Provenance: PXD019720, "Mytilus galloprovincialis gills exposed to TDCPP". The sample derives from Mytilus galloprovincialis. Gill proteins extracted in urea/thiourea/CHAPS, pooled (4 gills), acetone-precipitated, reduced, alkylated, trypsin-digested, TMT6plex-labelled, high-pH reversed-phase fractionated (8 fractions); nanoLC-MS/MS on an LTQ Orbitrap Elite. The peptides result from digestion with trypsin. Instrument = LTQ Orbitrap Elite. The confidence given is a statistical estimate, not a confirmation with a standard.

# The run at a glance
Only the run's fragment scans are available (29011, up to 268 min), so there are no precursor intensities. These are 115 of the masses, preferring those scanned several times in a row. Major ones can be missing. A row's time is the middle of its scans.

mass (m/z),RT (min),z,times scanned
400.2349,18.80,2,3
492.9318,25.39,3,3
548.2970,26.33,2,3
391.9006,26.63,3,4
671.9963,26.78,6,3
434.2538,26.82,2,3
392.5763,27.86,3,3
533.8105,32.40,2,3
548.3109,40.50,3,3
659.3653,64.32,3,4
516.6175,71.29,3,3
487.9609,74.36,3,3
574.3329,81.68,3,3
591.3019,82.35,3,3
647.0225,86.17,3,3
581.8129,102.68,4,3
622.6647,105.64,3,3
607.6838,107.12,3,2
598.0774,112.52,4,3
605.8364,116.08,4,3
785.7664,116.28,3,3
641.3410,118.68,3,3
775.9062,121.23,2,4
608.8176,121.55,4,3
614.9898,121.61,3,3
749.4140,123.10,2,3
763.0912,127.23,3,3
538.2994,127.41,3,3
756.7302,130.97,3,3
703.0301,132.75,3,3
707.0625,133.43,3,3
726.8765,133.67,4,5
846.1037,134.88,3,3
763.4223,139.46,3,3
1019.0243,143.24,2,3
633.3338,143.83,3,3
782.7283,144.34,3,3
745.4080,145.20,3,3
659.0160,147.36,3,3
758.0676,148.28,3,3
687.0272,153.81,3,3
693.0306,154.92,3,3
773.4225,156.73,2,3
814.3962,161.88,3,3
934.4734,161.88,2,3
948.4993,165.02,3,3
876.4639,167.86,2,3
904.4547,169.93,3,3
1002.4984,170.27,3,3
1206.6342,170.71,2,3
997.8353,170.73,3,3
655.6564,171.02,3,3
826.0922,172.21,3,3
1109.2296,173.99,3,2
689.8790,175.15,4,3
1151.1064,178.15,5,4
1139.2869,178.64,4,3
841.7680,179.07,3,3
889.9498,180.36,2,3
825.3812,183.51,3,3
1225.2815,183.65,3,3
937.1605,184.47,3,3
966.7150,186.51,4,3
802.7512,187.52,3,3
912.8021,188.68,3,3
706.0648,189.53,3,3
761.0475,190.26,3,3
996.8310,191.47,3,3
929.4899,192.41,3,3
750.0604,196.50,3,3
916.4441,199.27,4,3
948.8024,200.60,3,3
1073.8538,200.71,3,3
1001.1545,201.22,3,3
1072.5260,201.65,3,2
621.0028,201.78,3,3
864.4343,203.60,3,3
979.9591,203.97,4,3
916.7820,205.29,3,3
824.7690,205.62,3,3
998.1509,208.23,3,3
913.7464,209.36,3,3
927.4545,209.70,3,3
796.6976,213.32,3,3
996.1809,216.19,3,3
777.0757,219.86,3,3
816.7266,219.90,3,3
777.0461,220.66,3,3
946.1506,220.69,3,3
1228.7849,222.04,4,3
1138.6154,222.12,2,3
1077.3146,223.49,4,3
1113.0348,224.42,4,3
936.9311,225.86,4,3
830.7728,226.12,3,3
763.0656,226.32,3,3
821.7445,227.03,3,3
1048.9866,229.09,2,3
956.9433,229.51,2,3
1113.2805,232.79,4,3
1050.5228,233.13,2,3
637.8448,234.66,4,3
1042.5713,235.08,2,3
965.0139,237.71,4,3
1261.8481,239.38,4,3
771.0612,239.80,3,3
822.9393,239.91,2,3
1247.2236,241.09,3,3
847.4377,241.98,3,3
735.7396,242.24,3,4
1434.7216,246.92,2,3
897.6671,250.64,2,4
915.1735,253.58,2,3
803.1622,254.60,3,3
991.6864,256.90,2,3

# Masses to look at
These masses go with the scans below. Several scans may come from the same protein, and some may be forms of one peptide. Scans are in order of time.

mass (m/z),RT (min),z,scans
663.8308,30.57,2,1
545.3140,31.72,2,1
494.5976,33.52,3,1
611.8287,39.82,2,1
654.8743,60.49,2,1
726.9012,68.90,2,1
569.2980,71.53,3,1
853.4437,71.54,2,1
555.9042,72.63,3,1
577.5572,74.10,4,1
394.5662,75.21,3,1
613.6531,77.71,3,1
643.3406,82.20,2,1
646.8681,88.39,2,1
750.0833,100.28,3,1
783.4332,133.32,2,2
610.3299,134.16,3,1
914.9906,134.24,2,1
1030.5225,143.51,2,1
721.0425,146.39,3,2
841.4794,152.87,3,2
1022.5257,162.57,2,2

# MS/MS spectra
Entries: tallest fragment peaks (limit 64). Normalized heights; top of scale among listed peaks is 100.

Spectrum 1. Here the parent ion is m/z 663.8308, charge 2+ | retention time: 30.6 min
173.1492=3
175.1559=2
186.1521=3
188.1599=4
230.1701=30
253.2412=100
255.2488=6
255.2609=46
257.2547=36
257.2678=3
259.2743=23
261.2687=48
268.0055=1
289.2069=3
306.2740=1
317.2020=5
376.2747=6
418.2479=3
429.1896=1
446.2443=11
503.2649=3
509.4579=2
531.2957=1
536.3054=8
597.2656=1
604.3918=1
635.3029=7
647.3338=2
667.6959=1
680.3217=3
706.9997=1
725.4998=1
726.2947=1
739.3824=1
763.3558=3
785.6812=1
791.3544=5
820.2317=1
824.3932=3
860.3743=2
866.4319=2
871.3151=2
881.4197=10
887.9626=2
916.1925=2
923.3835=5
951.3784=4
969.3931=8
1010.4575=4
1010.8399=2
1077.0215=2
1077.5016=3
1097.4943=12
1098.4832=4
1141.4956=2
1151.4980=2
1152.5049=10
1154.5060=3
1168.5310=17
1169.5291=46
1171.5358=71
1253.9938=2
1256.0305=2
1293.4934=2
Peptide matches:
#1 (tmt)-SEGC(cam)QC(cam)K(tmt) (prob. 90%)
Fragment assignments: intact tag = 230.1701; b2+ = 446.2443; y5+ = 881.4197; y2+ = 536.3054; y1+ = 376.2747; b5+ = 791.3544; b1+ = 317.2020; a6+ = 923.3835; b6+ = 951.3784; y6+ = 1010.4575; a5+ = 763.3558; a1+ = 289.2069; a2+ = 418.2479; b3+ = 503.2649; y4+ = 824.3932; y3-NH3+ = 647.3338

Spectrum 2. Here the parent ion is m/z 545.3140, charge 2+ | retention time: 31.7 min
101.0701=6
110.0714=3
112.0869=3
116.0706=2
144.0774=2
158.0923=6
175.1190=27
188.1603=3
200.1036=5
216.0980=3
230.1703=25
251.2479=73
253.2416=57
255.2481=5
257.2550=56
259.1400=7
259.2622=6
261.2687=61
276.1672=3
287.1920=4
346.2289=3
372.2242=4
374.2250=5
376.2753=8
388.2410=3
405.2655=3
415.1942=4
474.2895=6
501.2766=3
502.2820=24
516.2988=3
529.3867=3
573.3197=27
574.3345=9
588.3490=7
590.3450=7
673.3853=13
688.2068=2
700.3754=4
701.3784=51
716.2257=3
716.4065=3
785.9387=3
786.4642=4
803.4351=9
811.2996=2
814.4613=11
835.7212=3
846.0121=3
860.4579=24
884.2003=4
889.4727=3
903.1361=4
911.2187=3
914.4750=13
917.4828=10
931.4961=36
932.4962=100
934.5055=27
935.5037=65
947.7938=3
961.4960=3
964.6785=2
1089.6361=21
Peptide matches:
#1 (tmt)-GSQAQLTR (prob. 99%)
Fragment assignments: b5+ = 701.3784; b4+ = 573.3197; y1+ = 175.1190; intact tag = 230.1703; b3+ = 502.2820; a5+ = 673.3853; b6+ = 814.4613; y7+ = 803.4351; y2-NH3+ = 259.1400; y5+ = 588.3490; imm(Q) = 101.0701; a3+ = 474.2895; y1-NH3+ = 158.0923; b2+ = 374.2250; a6+ = 786.4642; y3-NH3+ = 372.2242; internal-SQAQ = 415.1942; b1+ = 287.1920; y2+ = 276.1672; imm(R-NH3) = 112.0869; a2+ = 346.2289; y6+ = 716.4065

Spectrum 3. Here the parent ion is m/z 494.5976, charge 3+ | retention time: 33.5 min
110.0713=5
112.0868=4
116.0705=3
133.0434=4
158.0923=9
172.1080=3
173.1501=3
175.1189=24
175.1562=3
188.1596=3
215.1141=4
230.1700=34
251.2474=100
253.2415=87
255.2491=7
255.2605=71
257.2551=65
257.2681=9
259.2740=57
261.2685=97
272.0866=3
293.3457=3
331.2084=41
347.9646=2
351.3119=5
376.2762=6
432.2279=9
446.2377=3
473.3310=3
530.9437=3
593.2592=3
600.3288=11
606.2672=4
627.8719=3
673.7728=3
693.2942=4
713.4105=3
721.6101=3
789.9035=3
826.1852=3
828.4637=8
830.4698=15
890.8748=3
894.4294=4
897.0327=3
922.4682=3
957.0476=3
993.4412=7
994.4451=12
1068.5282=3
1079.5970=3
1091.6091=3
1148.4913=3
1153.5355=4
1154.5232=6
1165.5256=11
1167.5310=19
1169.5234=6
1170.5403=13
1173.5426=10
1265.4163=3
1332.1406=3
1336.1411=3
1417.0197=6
Peptide matches:
#1 (tmt)-SDK(tmt)SC(cam)DVGR (prob. 90%)
Fragment assignments: y3+ = 331.2084; intact tag = 230.1700; y1+ = 175.1189; b2+ = 432.2279; y1-NH3+ = 158.0923; y6+ = 693.2942; y2-NH3+ = 215.1141; imm(C(cam)) = 133.0434; imm(R-NH3) = 112.0868; y5+ = 606.2672; y4+ = 446.2377

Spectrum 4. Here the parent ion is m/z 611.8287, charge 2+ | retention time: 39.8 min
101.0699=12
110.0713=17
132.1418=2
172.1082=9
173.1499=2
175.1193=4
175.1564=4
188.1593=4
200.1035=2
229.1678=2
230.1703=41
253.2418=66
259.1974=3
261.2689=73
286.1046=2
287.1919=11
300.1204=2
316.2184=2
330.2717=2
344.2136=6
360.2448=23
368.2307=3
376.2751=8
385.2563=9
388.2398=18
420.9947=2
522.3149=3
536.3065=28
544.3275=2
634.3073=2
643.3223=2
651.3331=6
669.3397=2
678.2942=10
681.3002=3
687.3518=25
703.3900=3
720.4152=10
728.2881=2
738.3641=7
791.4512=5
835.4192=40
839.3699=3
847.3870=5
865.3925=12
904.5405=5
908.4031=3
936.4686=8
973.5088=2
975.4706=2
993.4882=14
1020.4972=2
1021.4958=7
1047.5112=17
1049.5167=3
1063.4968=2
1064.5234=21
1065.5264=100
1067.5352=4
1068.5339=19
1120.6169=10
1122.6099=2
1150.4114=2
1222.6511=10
Peptide matches:
#1 (tmt)-GTPSDC(cam)K(tmt) (prob. 99%)
Fragment assignments: intact tag = 230.1703; y5+ = 835.4192; y2+ = 536.3065; b5+ = 687.3518; a2+ = 360.2448; b2+ = 388.2398; b1+ = 287.1919; parent+ = 1222.6511; y1+ = 376.2751; y6+ = 936.4686; y4+ = 738.3641; y3+ = 651.3331; b6+ = 847.3870; a1+ = 259.1974; internal-PSD = 300.1204; b5-H2O+ = 669.3397; y3-NH3+ = 634.3073

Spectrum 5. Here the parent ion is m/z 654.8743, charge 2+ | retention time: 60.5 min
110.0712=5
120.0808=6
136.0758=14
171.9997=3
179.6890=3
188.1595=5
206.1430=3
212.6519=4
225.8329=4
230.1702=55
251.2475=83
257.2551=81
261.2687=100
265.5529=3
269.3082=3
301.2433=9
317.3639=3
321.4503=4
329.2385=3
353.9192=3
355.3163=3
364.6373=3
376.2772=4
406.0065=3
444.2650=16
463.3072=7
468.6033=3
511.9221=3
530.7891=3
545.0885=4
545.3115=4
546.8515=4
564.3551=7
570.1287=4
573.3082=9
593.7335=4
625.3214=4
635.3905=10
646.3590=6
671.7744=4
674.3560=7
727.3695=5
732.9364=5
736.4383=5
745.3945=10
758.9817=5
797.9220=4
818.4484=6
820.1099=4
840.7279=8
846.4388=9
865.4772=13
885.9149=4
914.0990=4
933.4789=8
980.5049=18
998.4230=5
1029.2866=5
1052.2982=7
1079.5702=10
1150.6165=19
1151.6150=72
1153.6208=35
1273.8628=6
Peptide matches:
#1 (tmt)-VDETATSK(tmt) (prob. 99%)
Fragment assignments: intact tag = 230.1702; y7+ = 980.5049; b2+ = 444.2650; y6+ = 865.4772; y4+ = 635.3905; b5+ = 745.3945; b3+ = 573.3082; a1+ = 301.2433; b6+ = 846.4388; b7+ = 933.4789; y3+ = 564.3551; b4+ = 674.3560; y2+ = 463.3072; parent-NH3++ = 646.3590; a6+ = 818.4484; y5+ = 736.4383; a3+ = 545.3115; y1+ = 376.2772; b1+ = 329.2385

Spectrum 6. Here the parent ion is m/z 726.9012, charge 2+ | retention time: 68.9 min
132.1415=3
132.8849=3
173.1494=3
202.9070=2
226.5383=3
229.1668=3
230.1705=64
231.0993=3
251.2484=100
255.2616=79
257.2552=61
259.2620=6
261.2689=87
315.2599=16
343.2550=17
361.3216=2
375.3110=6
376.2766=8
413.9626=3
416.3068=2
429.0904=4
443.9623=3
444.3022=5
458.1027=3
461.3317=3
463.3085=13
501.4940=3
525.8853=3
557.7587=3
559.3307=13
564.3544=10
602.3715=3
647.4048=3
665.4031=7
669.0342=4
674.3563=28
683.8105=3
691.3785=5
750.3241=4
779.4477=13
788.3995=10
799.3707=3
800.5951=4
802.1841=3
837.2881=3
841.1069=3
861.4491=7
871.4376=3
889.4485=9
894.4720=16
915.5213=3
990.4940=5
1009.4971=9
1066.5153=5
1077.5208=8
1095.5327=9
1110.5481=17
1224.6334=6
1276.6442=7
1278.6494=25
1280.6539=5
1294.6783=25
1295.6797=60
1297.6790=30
Peptide matches:
#1 (tmt)-LTDDNTTSK(tmt) (prob. 99%)
Fragment assignments: intact tag = 230.1705; b4+ = 674.3563; y8+ = 1110.5481; b1+ = 343.2550; a1+ = 315.2599; y6+ = 894.4720; b3+ = 559.3307; y5+ = 779.4477; y2+ = 463.3085; y3+ = 564.3544; b5+ = 788.3995; y7+ = 1009.4971; b6+ = 889.4485; y1+ = 376.2766; b8+ = 1077.5208; a6+ = 861.4491; y4+ = 665.4031; b2+ = 444.3022; b7+ = 990.4940; b6-H2O+ = 871.4376; a2+ = 416.3068

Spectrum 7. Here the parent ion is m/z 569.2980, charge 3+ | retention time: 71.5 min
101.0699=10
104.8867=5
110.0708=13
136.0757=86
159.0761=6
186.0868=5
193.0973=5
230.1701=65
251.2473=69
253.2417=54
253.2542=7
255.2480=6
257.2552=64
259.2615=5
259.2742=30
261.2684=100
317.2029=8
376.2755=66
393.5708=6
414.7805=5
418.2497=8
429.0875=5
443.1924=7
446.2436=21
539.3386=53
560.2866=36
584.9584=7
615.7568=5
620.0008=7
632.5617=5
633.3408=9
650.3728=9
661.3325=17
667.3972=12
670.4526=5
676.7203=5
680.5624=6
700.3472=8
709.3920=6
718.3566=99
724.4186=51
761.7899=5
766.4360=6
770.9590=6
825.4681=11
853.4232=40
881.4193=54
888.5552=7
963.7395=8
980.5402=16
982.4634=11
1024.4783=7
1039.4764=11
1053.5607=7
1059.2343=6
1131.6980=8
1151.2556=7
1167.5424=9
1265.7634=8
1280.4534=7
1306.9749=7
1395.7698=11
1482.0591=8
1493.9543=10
Peptide matches:
#1 (tmt)-SENTGYTGQYK(tmt) (prob. 99%)
Fragment assignments: b5+ = 718.3566; imm(Y) = 136.0757; y1+ = 376.2755; intact tag = 230.1701; b6+ = 881.4193; y2+ = 539.3386; y4+ = 724.4186; a6+ = 853.4232; b3+ = 560.2866; b2+ = 446.2436; b4+ = 661.3325; y3+ = 667.3972; y5+ = 825.4681; b7+ = 982.4634; imm(Q) = 101.0699; y3-NH3+ = 650.3728; b9+ = 1167.5424; a4+ = 633.3408; a2+ = 418.2497; b5-H2O+ = 700.3472; b1+ = 317.2029; internal-TG = 159.0761; internal-GQ = 186.0868

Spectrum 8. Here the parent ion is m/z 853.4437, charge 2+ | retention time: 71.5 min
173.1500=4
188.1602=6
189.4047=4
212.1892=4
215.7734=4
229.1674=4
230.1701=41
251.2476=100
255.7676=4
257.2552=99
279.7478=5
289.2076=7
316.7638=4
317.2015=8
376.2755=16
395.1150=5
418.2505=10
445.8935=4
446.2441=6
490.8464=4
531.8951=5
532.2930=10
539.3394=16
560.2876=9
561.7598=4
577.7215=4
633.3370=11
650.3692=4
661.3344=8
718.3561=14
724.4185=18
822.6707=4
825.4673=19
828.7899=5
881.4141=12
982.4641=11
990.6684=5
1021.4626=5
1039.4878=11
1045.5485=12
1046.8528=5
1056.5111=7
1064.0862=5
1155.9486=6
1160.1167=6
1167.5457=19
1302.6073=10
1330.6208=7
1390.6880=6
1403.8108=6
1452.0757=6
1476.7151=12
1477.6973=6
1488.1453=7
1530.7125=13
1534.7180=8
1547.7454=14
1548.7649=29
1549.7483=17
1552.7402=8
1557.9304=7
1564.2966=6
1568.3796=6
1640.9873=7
The same neutral mass as scan 7, in a different charge state and at about the same time. Shared peaks include scan 7's b5+, b6+, b7+, b9+, y1+, y2+, y4+ and y5+.
Peptide matches:
#1 (tmt)-SENTGYTGQYK(tmt) (prob. 99%)
Fragment assignments: intact tag = 230.1701; y5+ = 825.4673; b9+ = 1167.5457; y4+ = 724.4185; y2+ = 539.3394; y1+ = 376.2755; b5+ = 718.3561; b6+ = 881.4141; y7+ = 1045.5485; a4+ = 633.3370; b8+ = 1039.4878; b7+ = 982.4641; a10+ = 1302.6073; a3+ = 532.2930; a2+ = 418.2505; b3+ = 560.2876; b4+ = 661.3344; b1+ = 317.2015; a1+ = 289.2076; b10+ = 1330.6208; b2+ = 446.2441; y3-NH3+ = 650.3692

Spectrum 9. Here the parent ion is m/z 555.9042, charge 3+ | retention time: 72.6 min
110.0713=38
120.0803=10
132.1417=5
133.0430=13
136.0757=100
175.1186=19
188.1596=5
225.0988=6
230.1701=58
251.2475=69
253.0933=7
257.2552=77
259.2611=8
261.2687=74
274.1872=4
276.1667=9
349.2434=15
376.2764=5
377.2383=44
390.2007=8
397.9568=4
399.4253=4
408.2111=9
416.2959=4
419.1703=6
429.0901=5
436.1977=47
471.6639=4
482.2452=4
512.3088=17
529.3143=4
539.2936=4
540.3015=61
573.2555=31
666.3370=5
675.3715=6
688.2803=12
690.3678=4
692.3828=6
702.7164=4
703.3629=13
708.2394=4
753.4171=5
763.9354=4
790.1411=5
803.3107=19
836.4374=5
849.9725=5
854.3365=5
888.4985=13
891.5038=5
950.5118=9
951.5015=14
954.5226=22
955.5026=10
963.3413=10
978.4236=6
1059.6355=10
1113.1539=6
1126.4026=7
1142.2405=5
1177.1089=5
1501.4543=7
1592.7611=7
Peptide matches:
#1 (tmt)-FYYC(cam)DDHC(cam)TR (prob. 99%)
Fragment assignments: imm(Y) = 136.0757; b2+ = 540.3015; intact tag = 230.1701; y3+ = 436.1977; b1+ = 377.2383; imm(H) = 110.0713; y4+ = 573.2555; y6+ = 803.3107; y1+ = 175.1186; a2+ = 512.3088; a1+ = 349.2434; imm(C(cam)) = 133.0430; b3+ = 703.3629; y5+ = 688.2803; y7+ = 963.3413; imm(F) = 120.0803; y2+ = 276.1667; y8+ = 1126.4026; internal-DH = 253.0933; internal-DH-CO = 225.0988; y3-NH3+ = 419.1703; b5+ = 978.4236; a3+ = 675.3715

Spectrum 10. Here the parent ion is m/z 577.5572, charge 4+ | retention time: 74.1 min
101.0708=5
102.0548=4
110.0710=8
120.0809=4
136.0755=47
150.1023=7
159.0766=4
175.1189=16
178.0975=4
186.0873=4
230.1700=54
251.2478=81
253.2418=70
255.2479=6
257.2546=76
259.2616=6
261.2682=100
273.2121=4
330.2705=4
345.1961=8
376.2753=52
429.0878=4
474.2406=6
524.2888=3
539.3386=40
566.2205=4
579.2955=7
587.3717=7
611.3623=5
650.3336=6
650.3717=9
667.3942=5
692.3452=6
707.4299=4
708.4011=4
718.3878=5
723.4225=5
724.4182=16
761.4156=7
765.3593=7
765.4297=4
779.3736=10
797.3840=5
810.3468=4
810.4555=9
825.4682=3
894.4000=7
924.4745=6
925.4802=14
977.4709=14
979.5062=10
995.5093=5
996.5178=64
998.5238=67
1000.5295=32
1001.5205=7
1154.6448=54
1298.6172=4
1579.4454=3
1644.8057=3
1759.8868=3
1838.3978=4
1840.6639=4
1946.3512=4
Relative to scan 8, this peptide measures about 601.33 Da heavier. Shared peaks include scan 8's y1+, y2+, y4+ and y5+.
Peptide matches:
#1 (tmt)-EDK(tmt)SENTGYTGQYK(tmt) (prob. 99%)
Fragment assignments: intact tag = 230.1700; y1+ = 376.2753; imm(Y) = 136.0755; y2+ = 539.3386; y4+ = 724.4182; y3-NH3+ = 650.3717; y13+++ = 650.3336; b2+ = 474.2406; imm(Q) = 101.0708; y3+ = 667.3942; imm(E) = 102.0548; b5++ = 524.2888; y5+ = 825.4682

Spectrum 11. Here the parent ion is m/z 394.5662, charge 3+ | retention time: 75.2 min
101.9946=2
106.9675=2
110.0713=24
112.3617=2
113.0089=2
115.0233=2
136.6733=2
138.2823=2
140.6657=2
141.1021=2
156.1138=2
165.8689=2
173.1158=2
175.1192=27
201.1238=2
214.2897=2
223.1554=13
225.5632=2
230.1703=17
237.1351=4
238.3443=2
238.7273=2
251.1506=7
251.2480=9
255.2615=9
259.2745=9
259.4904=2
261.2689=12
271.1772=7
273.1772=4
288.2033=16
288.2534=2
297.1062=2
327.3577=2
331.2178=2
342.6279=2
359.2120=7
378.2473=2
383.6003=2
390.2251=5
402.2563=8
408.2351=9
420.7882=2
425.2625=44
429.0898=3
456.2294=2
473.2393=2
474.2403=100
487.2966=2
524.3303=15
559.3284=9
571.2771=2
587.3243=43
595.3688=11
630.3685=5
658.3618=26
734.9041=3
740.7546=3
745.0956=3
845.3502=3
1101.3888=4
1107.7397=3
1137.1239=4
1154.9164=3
Peptide matches:
#1 (tmt)-EDLAVHIR (prob. 99%)
Fragment assignments: b2+ = 474.2403; y3+ = 425.2625; b3+ = 587.3243; y1+ = 175.1192; b4+ = 658.3618; imm(H) = 110.0713; intact tag = 230.1703; y2+ = 288.2033; y4+ = 524.3303; internal-HI-CO = 223.1554; y5+ = 595.3688; y3-NH3+ = 408.2351; a3+ = 559.3284; b1+ = 359.2120; internal-HI = 251.1506; y2-NH3+ = 271.1772; a4+ = 630.3685; internal-VH = 237.1351; b2-H2O+ = 456.2294; a1+ = 331.2178

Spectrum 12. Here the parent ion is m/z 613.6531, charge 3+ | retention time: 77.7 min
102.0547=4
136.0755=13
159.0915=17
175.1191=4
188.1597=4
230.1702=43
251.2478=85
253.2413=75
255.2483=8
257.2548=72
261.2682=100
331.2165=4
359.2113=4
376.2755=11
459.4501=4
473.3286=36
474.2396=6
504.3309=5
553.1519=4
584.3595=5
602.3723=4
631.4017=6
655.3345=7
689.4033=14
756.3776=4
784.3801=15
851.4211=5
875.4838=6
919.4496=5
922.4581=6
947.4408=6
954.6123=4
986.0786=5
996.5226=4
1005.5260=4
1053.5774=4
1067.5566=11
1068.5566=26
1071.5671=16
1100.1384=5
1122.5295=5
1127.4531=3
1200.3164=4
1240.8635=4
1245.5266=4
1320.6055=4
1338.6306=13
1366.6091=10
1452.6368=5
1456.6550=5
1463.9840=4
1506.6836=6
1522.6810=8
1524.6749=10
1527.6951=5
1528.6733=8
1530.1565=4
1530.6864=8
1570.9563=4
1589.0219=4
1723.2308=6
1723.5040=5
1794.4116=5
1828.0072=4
Peptide matches:
#1 (tmt)-GGGRDEYWSEPK(tmt) (prob. 90%)
Fragment assignments: intact tag = 230.1702; y2+ = 473.3286; imm(W) = 159.0915; b6-NH3+ = 784.3801; y4+ = 689.4033; imm(Y) = 136.0755; y1+ = 376.2755; b5-NH3+ = 655.3345; y5+ = 875.4838; b7-NH3+ = 947.4408; y3-H2O+ = 584.3595; y3+ = 602.3723; imm(E) = 102.0547

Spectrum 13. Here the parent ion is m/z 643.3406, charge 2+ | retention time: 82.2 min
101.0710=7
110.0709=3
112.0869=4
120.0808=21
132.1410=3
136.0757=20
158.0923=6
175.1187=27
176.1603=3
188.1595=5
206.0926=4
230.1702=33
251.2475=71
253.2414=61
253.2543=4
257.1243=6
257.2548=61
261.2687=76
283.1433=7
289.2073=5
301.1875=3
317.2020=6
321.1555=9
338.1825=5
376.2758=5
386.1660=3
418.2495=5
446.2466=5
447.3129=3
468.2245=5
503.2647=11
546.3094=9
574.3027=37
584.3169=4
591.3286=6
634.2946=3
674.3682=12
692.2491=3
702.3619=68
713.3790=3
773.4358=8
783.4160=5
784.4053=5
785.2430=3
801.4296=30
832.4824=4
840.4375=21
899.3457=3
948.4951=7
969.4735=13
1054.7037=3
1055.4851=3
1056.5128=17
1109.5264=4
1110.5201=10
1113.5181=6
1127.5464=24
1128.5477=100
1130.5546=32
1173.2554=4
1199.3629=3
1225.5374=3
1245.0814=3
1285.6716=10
Peptide matches:
#1 (tmt)-SEGAQVFYR (prob. 99%)
Fragment assignments: b5+ = 702.3619; b4+ = 574.3027; intact tag = 230.1702; b6+ = 801.4296; y1+ = 175.1187; imm(F) = 120.0808; y7+ = 840.4375; imm(Y) = 136.0757; y8+ = 969.4735; a5+ = 674.3682; b3+ = 503.2647; parent+ = 1285.6716; y2-NH3+ = 321.1555; a4+ = 546.3094; a6+ = 773.4358; imm(Q) = 101.0710; b7+ = 948.4951; y1-NH3+ = 158.0923; internal-GAQ = 257.1243; b1+ = 317.2020; b6-NH3+ = 784.4053; y3-NH3+ = 468.2245; a1+ = 289.2073; a2+ = 418.2495; y6+ = 783.4160; b2+ = 446.2466; y2+ = 338.1825; y4+ = 584.3169; imm(R-NH3) = 112.0869; internal-EGAQ = 386.1660

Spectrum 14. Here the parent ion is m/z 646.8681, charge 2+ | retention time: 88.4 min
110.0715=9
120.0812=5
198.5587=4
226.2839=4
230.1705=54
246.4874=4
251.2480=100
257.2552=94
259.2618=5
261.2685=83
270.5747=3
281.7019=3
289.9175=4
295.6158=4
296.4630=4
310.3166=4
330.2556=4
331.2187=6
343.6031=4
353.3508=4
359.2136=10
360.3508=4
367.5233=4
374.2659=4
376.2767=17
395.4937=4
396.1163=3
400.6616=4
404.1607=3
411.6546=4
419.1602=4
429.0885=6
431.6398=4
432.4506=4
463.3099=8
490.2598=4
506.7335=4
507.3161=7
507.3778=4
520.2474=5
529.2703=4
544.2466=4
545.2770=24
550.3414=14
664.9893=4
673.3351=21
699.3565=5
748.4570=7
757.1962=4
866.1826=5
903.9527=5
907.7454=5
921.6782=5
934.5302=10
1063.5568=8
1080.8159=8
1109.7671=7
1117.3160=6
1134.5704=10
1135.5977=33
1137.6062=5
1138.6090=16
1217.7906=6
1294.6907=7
Peptide matches:
#1 (tmt)-EADQLMK(tmt) (prob. 45%)
Fragment assignments: intact tag = 230.1705; b3+ = 545.2770; b4+ = 673.3351; y1+ = 376.2767; b1+ = 359.2136; y6+ = 934.5302; y4+ = 748.4570; y2+ = 507.3161; a1+ = 331.2187

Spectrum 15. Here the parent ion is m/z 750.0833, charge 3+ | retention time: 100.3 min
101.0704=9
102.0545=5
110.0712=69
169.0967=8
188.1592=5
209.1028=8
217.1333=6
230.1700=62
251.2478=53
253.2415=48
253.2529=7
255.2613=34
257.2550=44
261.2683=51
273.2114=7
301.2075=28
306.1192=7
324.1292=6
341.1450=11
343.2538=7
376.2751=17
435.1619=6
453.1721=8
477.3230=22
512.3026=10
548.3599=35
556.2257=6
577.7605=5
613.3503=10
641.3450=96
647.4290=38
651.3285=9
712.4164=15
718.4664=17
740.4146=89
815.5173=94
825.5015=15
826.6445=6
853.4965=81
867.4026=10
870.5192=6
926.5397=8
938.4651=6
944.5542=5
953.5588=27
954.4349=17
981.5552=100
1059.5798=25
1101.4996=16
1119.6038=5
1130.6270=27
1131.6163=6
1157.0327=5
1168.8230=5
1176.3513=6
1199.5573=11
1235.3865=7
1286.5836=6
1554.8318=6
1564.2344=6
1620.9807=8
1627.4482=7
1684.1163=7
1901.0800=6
Peptide matches:
#1 (tmt)-APNEVLQHADEPAVATK(tmt) (prob. 99%)
Fragment assignments: b7+ = 981.5552; b4+ = 641.3450; y6+ = 815.5173; b5+ = 740.4146; b6+ = 853.4965; imm(H) = 110.0712; intact tag = 230.1700; y4+ = 647.4290; y3+ = 548.3599; b1+ = 301.2075; a7+ = 953.5588; y9+ = 1130.6270; y8+ = 1059.5798; y2+ = 477.3230; y1+ = 376.2751; y5+ = 718.4664; a5+ = 712.4164; a6+ = 825.5015; internal-PNE = 341.1450; a4+ = 613.3503; b3+ = 512.3026; imm(Q) = 101.0704; internal-HADE = 453.1721; internal-HA = 209.1028; internal-PA = 169.0967; a1+ = 273.2114; internal-HAD = 324.1292; imm(E) = 102.0545; y7+ = 944.5542

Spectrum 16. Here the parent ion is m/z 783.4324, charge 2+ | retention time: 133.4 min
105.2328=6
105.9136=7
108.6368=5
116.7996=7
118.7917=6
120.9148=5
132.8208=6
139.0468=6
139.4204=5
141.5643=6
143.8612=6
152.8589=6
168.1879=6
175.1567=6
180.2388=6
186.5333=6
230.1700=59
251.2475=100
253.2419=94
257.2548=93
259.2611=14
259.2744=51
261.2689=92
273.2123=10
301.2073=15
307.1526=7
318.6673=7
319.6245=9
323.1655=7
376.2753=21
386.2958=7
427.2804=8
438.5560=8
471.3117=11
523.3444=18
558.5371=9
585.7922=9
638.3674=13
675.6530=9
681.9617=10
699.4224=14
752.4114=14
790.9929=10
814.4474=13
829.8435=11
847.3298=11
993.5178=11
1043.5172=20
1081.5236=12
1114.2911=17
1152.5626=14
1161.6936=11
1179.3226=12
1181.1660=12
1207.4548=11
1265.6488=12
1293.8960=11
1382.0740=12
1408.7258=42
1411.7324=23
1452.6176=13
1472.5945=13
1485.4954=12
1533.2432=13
Peptide matches:
#1 (tmt)-ALGLDDNDFK(tmt) (prob. 99%)
Fragment assignments: intact tag = 230.1700; y1+ = 376.2753; b8+ = 1043.5172; y2+ = 523.3444; b1+ = 301.2073; y8+ = 1152.5626; y4+ = 752.4114; b5+ = 699.4224; y3+ = 638.3674; b6+ = 814.4474; y9+ = 1265.6488; b3+ = 471.3117; a1+ = 273.2123; a2+ = 386.2958

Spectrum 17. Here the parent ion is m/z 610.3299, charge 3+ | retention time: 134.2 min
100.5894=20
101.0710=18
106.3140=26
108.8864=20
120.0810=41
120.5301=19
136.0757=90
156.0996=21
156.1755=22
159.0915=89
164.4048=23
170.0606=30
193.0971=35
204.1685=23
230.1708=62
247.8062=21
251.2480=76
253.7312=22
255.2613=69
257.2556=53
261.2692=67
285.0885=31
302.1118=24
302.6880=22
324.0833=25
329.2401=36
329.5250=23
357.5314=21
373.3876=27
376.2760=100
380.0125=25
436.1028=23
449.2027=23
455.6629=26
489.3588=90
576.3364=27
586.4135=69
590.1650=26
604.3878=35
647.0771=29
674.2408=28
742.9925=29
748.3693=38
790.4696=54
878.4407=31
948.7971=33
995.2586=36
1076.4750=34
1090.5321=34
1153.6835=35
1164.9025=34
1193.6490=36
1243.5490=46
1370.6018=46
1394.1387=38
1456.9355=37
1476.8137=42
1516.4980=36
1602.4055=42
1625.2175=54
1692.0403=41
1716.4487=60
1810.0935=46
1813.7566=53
Peptide matches:
#1 (tmt)-VFESEGYSDPIK(tmt) (prob. 90%)
Fragment assignments: y1+ = 376.2760; imm(Y) = 136.0757; y2+ = 489.3588; y3+ = 586.4135; intact tag = 230.1708; b9+ = 1243.5490; imm(F) = 120.0810; b1+ = 329.2401; b6+ = 878.4407

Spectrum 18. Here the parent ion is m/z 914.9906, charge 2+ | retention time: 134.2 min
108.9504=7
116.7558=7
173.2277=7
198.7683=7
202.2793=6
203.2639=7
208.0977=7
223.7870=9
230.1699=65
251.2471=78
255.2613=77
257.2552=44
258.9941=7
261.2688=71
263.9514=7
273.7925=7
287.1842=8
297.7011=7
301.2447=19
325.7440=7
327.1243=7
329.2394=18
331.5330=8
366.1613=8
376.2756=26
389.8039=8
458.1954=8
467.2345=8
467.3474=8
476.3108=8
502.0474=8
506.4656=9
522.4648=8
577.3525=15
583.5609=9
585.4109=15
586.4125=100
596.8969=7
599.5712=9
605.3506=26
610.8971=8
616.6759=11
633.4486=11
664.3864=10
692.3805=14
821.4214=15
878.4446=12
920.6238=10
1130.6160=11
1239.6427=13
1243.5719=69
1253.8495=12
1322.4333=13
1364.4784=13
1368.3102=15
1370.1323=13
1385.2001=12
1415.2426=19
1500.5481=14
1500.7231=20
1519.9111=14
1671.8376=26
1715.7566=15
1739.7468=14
The same neutral mass as scan 17, in a different charge state and at about the same time. Shared peaks include that scan's b1+, b6+, b9+, y1+ and y3+.
Peptide matches:
#1 (tmt)-VFESEGYSDPIK(tmt) (prob. 99%)
Fragment assignments: y3+ = 586.4125; b9+ = 1243.5719; intact tag = 230.1699; y1+ = 376.2756; b3+ = 605.3506; y11+ = 1500.7231; a1+ = 301.2447; b1+ = 329.2394; a3+ = 577.3525; b5+ = 821.4214; b4+ = 692.3805; b6+ = 878.4446; a4+ = 664.3864; b2+ = 476.3108

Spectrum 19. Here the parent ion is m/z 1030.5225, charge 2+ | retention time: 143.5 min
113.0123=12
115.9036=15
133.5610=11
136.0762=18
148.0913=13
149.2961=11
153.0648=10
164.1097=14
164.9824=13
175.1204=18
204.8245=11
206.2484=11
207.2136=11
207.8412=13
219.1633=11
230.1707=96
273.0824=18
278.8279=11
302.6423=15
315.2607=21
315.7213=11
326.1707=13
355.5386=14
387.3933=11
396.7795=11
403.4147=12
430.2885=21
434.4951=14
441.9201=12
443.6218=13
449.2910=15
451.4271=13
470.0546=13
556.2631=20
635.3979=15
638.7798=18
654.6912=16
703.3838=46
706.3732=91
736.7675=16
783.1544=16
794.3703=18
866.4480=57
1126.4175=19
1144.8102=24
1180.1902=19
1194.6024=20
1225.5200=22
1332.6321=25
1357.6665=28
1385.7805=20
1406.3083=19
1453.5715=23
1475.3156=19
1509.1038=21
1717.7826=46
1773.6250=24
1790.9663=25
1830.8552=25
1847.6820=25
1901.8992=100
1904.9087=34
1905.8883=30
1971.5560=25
Peptide matches:
#1 (tmt)-LSSGEYFP(ox)IDTEITSR (prob. 35%)
Fragment assignments: intact tag = 230.1707; y6+ = 706.3732; b6+ = 866.4480; b5+ = 703.3838; y15+ = 1717.7826; y11+ = 1357.6665; a1+ = 315.2607; b2+ = 430.2885; y10+ = 1194.6024; y1+ = 175.1204; imm(Y) = 136.0762

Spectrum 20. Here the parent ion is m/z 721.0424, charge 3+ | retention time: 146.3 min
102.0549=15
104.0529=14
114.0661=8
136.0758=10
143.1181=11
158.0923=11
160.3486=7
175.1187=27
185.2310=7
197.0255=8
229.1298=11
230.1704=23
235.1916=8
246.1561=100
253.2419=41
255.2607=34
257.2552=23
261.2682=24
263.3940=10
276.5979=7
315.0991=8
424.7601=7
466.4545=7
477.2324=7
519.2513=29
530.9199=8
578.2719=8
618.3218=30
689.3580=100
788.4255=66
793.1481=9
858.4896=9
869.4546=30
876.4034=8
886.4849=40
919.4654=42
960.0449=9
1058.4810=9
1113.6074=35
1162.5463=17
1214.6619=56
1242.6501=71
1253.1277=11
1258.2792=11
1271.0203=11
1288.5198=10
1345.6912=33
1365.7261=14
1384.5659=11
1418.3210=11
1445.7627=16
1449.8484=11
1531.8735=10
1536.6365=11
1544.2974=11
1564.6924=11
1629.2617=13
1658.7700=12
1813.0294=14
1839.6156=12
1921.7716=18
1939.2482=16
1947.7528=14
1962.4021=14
Peptide matches:
#1 (tmt)-LREEEINEMVAVASDAR (prob. 99%)
Fragment assignments: y2+ = 246.1561; y7+ = 689.3580; b8+ = 1242.6501; y8+ = 788.4255; a8+ = 1214.6619; y9+ = 919.4654; b5+ = 886.4849; b7+ = 1113.6074; y6+ = 618.3218; b5-NH3+ = 869.4546; y5+ = 519.2513; y1+ = 175.1187; intact tag = 230.1704; y11+ = 1162.5463; imm(E) = 102.0549; imm(M) = 104.0529; y1-NH3+ = 158.0923; y2-NH3+ = 229.1298; a5+ = 858.4896

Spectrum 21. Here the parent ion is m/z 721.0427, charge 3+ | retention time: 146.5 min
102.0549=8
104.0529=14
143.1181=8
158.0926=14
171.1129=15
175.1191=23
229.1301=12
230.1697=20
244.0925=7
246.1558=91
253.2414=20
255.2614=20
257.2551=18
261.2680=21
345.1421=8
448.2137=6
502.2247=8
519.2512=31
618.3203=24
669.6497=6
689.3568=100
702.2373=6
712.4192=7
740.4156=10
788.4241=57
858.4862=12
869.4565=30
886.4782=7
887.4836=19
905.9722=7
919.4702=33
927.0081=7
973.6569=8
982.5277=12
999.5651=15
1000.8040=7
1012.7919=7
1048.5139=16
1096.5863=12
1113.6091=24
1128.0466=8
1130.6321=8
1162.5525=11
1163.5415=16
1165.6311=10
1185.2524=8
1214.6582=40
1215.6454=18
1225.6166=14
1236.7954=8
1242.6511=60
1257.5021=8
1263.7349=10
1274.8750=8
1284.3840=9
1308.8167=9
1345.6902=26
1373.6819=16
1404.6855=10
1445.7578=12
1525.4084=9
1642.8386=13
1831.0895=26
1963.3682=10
Same precursor as scan 20 and at about the same time. Shared peaks include that scan's y1+, y2+, y5+, y6+, y7+, y8+, y9+ and y11+.
Peptide matches:
#1 (tmt)-LREEEINEMVAVASDAR (prob. 99%)
Fragment assignments: y7+ = 689.3568; y2+ = 246.1558; b8+ = 1242.6511; y8+ = 788.4241; a8+ = 1214.6582; y9+ = 919.4702; y5+ = 519.2512; b5-NH3+ = 869.4565; a9+ = 1345.6902; b7+ = 1113.6091; y6+ = 618.3203; y1+ = 175.1191; intact tag = 230.1697; y10+ = 1048.5139; b9+ = 1373.6819; internal-VA = 171.1129; b6+ = 999.5651; imm(M) = 104.0529; y1-NH3+ = 158.0926; b8-NH3+ = 1225.6166; b7-NH3+ = 1096.5863; a5+ = 858.4862; y2-NH3+ = 229.1301; y11+ = 1162.5525; y13+ = 1404.6855; b4-NH3+ = 740.4156; internal-VA-CO = 143.1181; internal-ASDA = 345.1421; y5-NH3+ = 502.2247; imm(E) = 102.0549; internal-NE = 244.0925; b5+ = 886.4782; y4+ = 448.2137

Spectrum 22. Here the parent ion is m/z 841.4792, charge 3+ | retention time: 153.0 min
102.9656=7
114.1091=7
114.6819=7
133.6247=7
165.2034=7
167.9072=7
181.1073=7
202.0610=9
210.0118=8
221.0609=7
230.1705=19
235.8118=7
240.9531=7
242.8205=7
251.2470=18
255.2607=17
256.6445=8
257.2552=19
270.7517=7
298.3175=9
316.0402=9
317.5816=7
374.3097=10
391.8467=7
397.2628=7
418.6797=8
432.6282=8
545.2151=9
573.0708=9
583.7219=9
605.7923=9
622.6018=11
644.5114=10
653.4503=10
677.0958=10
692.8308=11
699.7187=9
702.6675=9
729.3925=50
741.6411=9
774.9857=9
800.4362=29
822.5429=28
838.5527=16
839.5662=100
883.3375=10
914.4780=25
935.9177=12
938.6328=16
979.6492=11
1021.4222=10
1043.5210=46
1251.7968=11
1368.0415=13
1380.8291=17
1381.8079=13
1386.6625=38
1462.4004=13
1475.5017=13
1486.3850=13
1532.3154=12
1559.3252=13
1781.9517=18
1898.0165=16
Peptide matches:
#1 (tmt)-LAAEDANEVEDVVVPPLK(tmt)R (prob. 99%)
Fragment assignments: y5+ = 839.5662; b5+ = 729.3925; b8+ = 1043.5210; b11+ = 1386.6625; b6+ = 800.4362; y5-NH3+ = 822.5429; b7+ = 914.4780; intact tag = 230.1705; y10+ = 1380.8291; y6+ = 938.6328; y9+ = 1251.7968

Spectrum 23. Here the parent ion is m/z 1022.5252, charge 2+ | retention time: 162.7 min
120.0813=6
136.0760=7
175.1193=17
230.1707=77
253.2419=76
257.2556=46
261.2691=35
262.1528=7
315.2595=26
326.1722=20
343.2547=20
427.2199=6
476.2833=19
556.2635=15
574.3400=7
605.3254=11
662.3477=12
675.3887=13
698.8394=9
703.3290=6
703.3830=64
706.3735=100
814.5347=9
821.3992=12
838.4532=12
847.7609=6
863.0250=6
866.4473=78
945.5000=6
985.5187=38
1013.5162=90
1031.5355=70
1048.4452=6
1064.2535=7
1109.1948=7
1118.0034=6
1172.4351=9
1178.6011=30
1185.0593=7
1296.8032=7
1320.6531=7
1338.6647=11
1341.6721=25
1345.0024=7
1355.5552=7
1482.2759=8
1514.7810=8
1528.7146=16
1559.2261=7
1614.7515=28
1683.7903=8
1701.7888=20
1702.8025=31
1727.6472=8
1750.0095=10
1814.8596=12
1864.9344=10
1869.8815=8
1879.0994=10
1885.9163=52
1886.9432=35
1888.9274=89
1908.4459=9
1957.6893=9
Peptide matches:
#1 (tmt)-LSSGEYFPIDTEITSR (prob. 99%)
Fragment assignments: y6+ = 706.3735; b7+ = 1013.5162; b6+ = 866.4473; intact tag = 230.1707; y9+ = 1031.5355; b5+ = 703.3830; a7+ = 985.5187; y15+ 13C = 1702.8025; y10+ = 1178.6011; y14+ = 1614.7515; a1+ = 315.2595; y11+ = 1341.6721; y15+ = 1701.7888; internal-PID = 326.1722; b1+ = 343.2547; y4+ = 476.2833; y1+ = 175.1193; internal-PIDTE = 556.2635; a5+ = 675.3887; a6+ = 838.4532; y7+ = 821.3992; y5+ = 605.3254; y15-H2O+ = 1683.7903; b4+ = 574.3400; y2+ = 262.1528; imm(Y) = 136.0760; internal-PIDT = 427.2199; imm(F) = 120.0813

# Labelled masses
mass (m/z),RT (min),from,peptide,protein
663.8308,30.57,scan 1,(tmt)-SEGC(cam)QC(cam)K(tmt),Uncharacterized protein (A0A8B6CIF8)
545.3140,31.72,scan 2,(tmt)-GSQAQLTR,Myosin VI (A0A8B6H0Z6)
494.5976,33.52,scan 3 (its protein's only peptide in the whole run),(tmt)-SDK(tmt)SC(cam)DVGR,Uncharacterized protein (A0A8B6F9D5) (rests on one peptide)
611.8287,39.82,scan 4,(tmt)-GTPSDC(cam)K(tmt),Uncharacterized protein (A0A8B6CIF8)
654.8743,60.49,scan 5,(tmt)-VDETATSK(tmt),Uncharacterized protein (A0A8B6CNY4)
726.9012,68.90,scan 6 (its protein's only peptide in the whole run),(tmt)-LTDDNTTSK(tmt),Uncharacterized protein (A0A8B6CVJ5) (rests on one peptide)
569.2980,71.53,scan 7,(tmt)-SENTGYTGQYK(tmt),Tubulin polymerization-promoting protein family member 3 (A0A8B6EIH5)
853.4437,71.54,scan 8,(tmt)-SENTGYTGQYK(tmt),Tubulin polymerization-promoting protein family member 3 (A0A8B6EIH5)
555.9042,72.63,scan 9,(tmt)-FYYC(cam)DDHC(cam)TR,Uncharacterized protein (A0A8B6BYF3)
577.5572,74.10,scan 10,(tmt)-EDK(tmt)SENTGYTGQYK(tmt),Tubulin polymerization-promoting protein family member 3 (A0A8B6EIH5)
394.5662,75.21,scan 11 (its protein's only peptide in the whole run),(tmt)-EDLAVHIR,HECT-type E3 ubiquitin transferase (A0A8B6G1D3) (rests on one peptide)
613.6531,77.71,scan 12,(tmt)-GGGRDEYWSEPK(tmt),Uncharacterized protein (A0A8B6CNY4)
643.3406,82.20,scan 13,(tmt)-SEGAQVFYR,"Solute carrier family 25 (Mitochondrial phosphate transporter), member 23/24/25/41 (A0A8B6GJA5)"
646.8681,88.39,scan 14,(tmt)-EADQLMK(tmt) (only a guess),"Solute carrier family 25 (Mitochondrial phosphate transporter), member 23/24/25/41 (A0A8B6GJA5), if the peptide is right"
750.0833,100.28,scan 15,(tmt)-APNEVLQHADEPAVATK(tmt),Myosin VI (A0A8B6H0Z6)
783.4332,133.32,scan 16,(tmt)-ALGLDDNDFK(tmt),Myosin VI (A0A8B6H0Z6)
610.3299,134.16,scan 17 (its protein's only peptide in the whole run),(tmt)-VFESEGYSDPIK(tmt),Cilia-and flagella-associated protein 96 (A0A8B6CAJ7) (rests on one peptide)
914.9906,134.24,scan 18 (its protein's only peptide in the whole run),(tmt)-VFESEGYSDPIK(tmt),Cilia-and flagella-associated protein 96 (A0A8B6CAJ7) (rests on one peptide)
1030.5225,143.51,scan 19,(tmt)-LSSGEYFP(ox)IDTEITSR (only a guess),"Uncharacterized protein (A0A8B6CIF8), if the peptide is right"
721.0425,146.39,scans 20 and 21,(tmt)-LREEEINEMVAVASDAR,Calmodulin (A0A8B6C2H4)
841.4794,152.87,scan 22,(tmt)-LAAEDANEVEDVVVPPLK(tmt)R,Myosin VI (A0A8B6H0Z6)
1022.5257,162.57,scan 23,(tmt)-LSSGEYFPIDTEITSR,Uncharacterized protein (A0A8B6CIF8)

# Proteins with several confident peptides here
- Scans 1, 4 and 23: 3 peptides of Uncharacterized protein (MGAL_10B067132, A0A8B6CIF8). These scans cover residues 66-72, 414-420 and 440-455 of its 675 residues. Scan 19 may belong here too.
- Scans 2, 15, 16 and 22: 4 peptides of Myosin VI (MGAL_10B023042, A0A8B6H0Z6). These scans cover residues 750-759, 854-861, 1028-1046 and 1118-1134 of its 1258 residues.
- Scans 5 and 12: 2 peptides of Uncharacterized protein (MGAL_10B038214, A0A8B6CNY4). These scans cover residues 454-461 and 948-959 of its 1271 residues.
- Scans 7, 8 and 10: 2 peptides of Tubulin polymerization-promoting protein family member 3 (MGAL_10B070910, A0A8B6EIH5). These scans cover residues 158-171 of its 179 residues.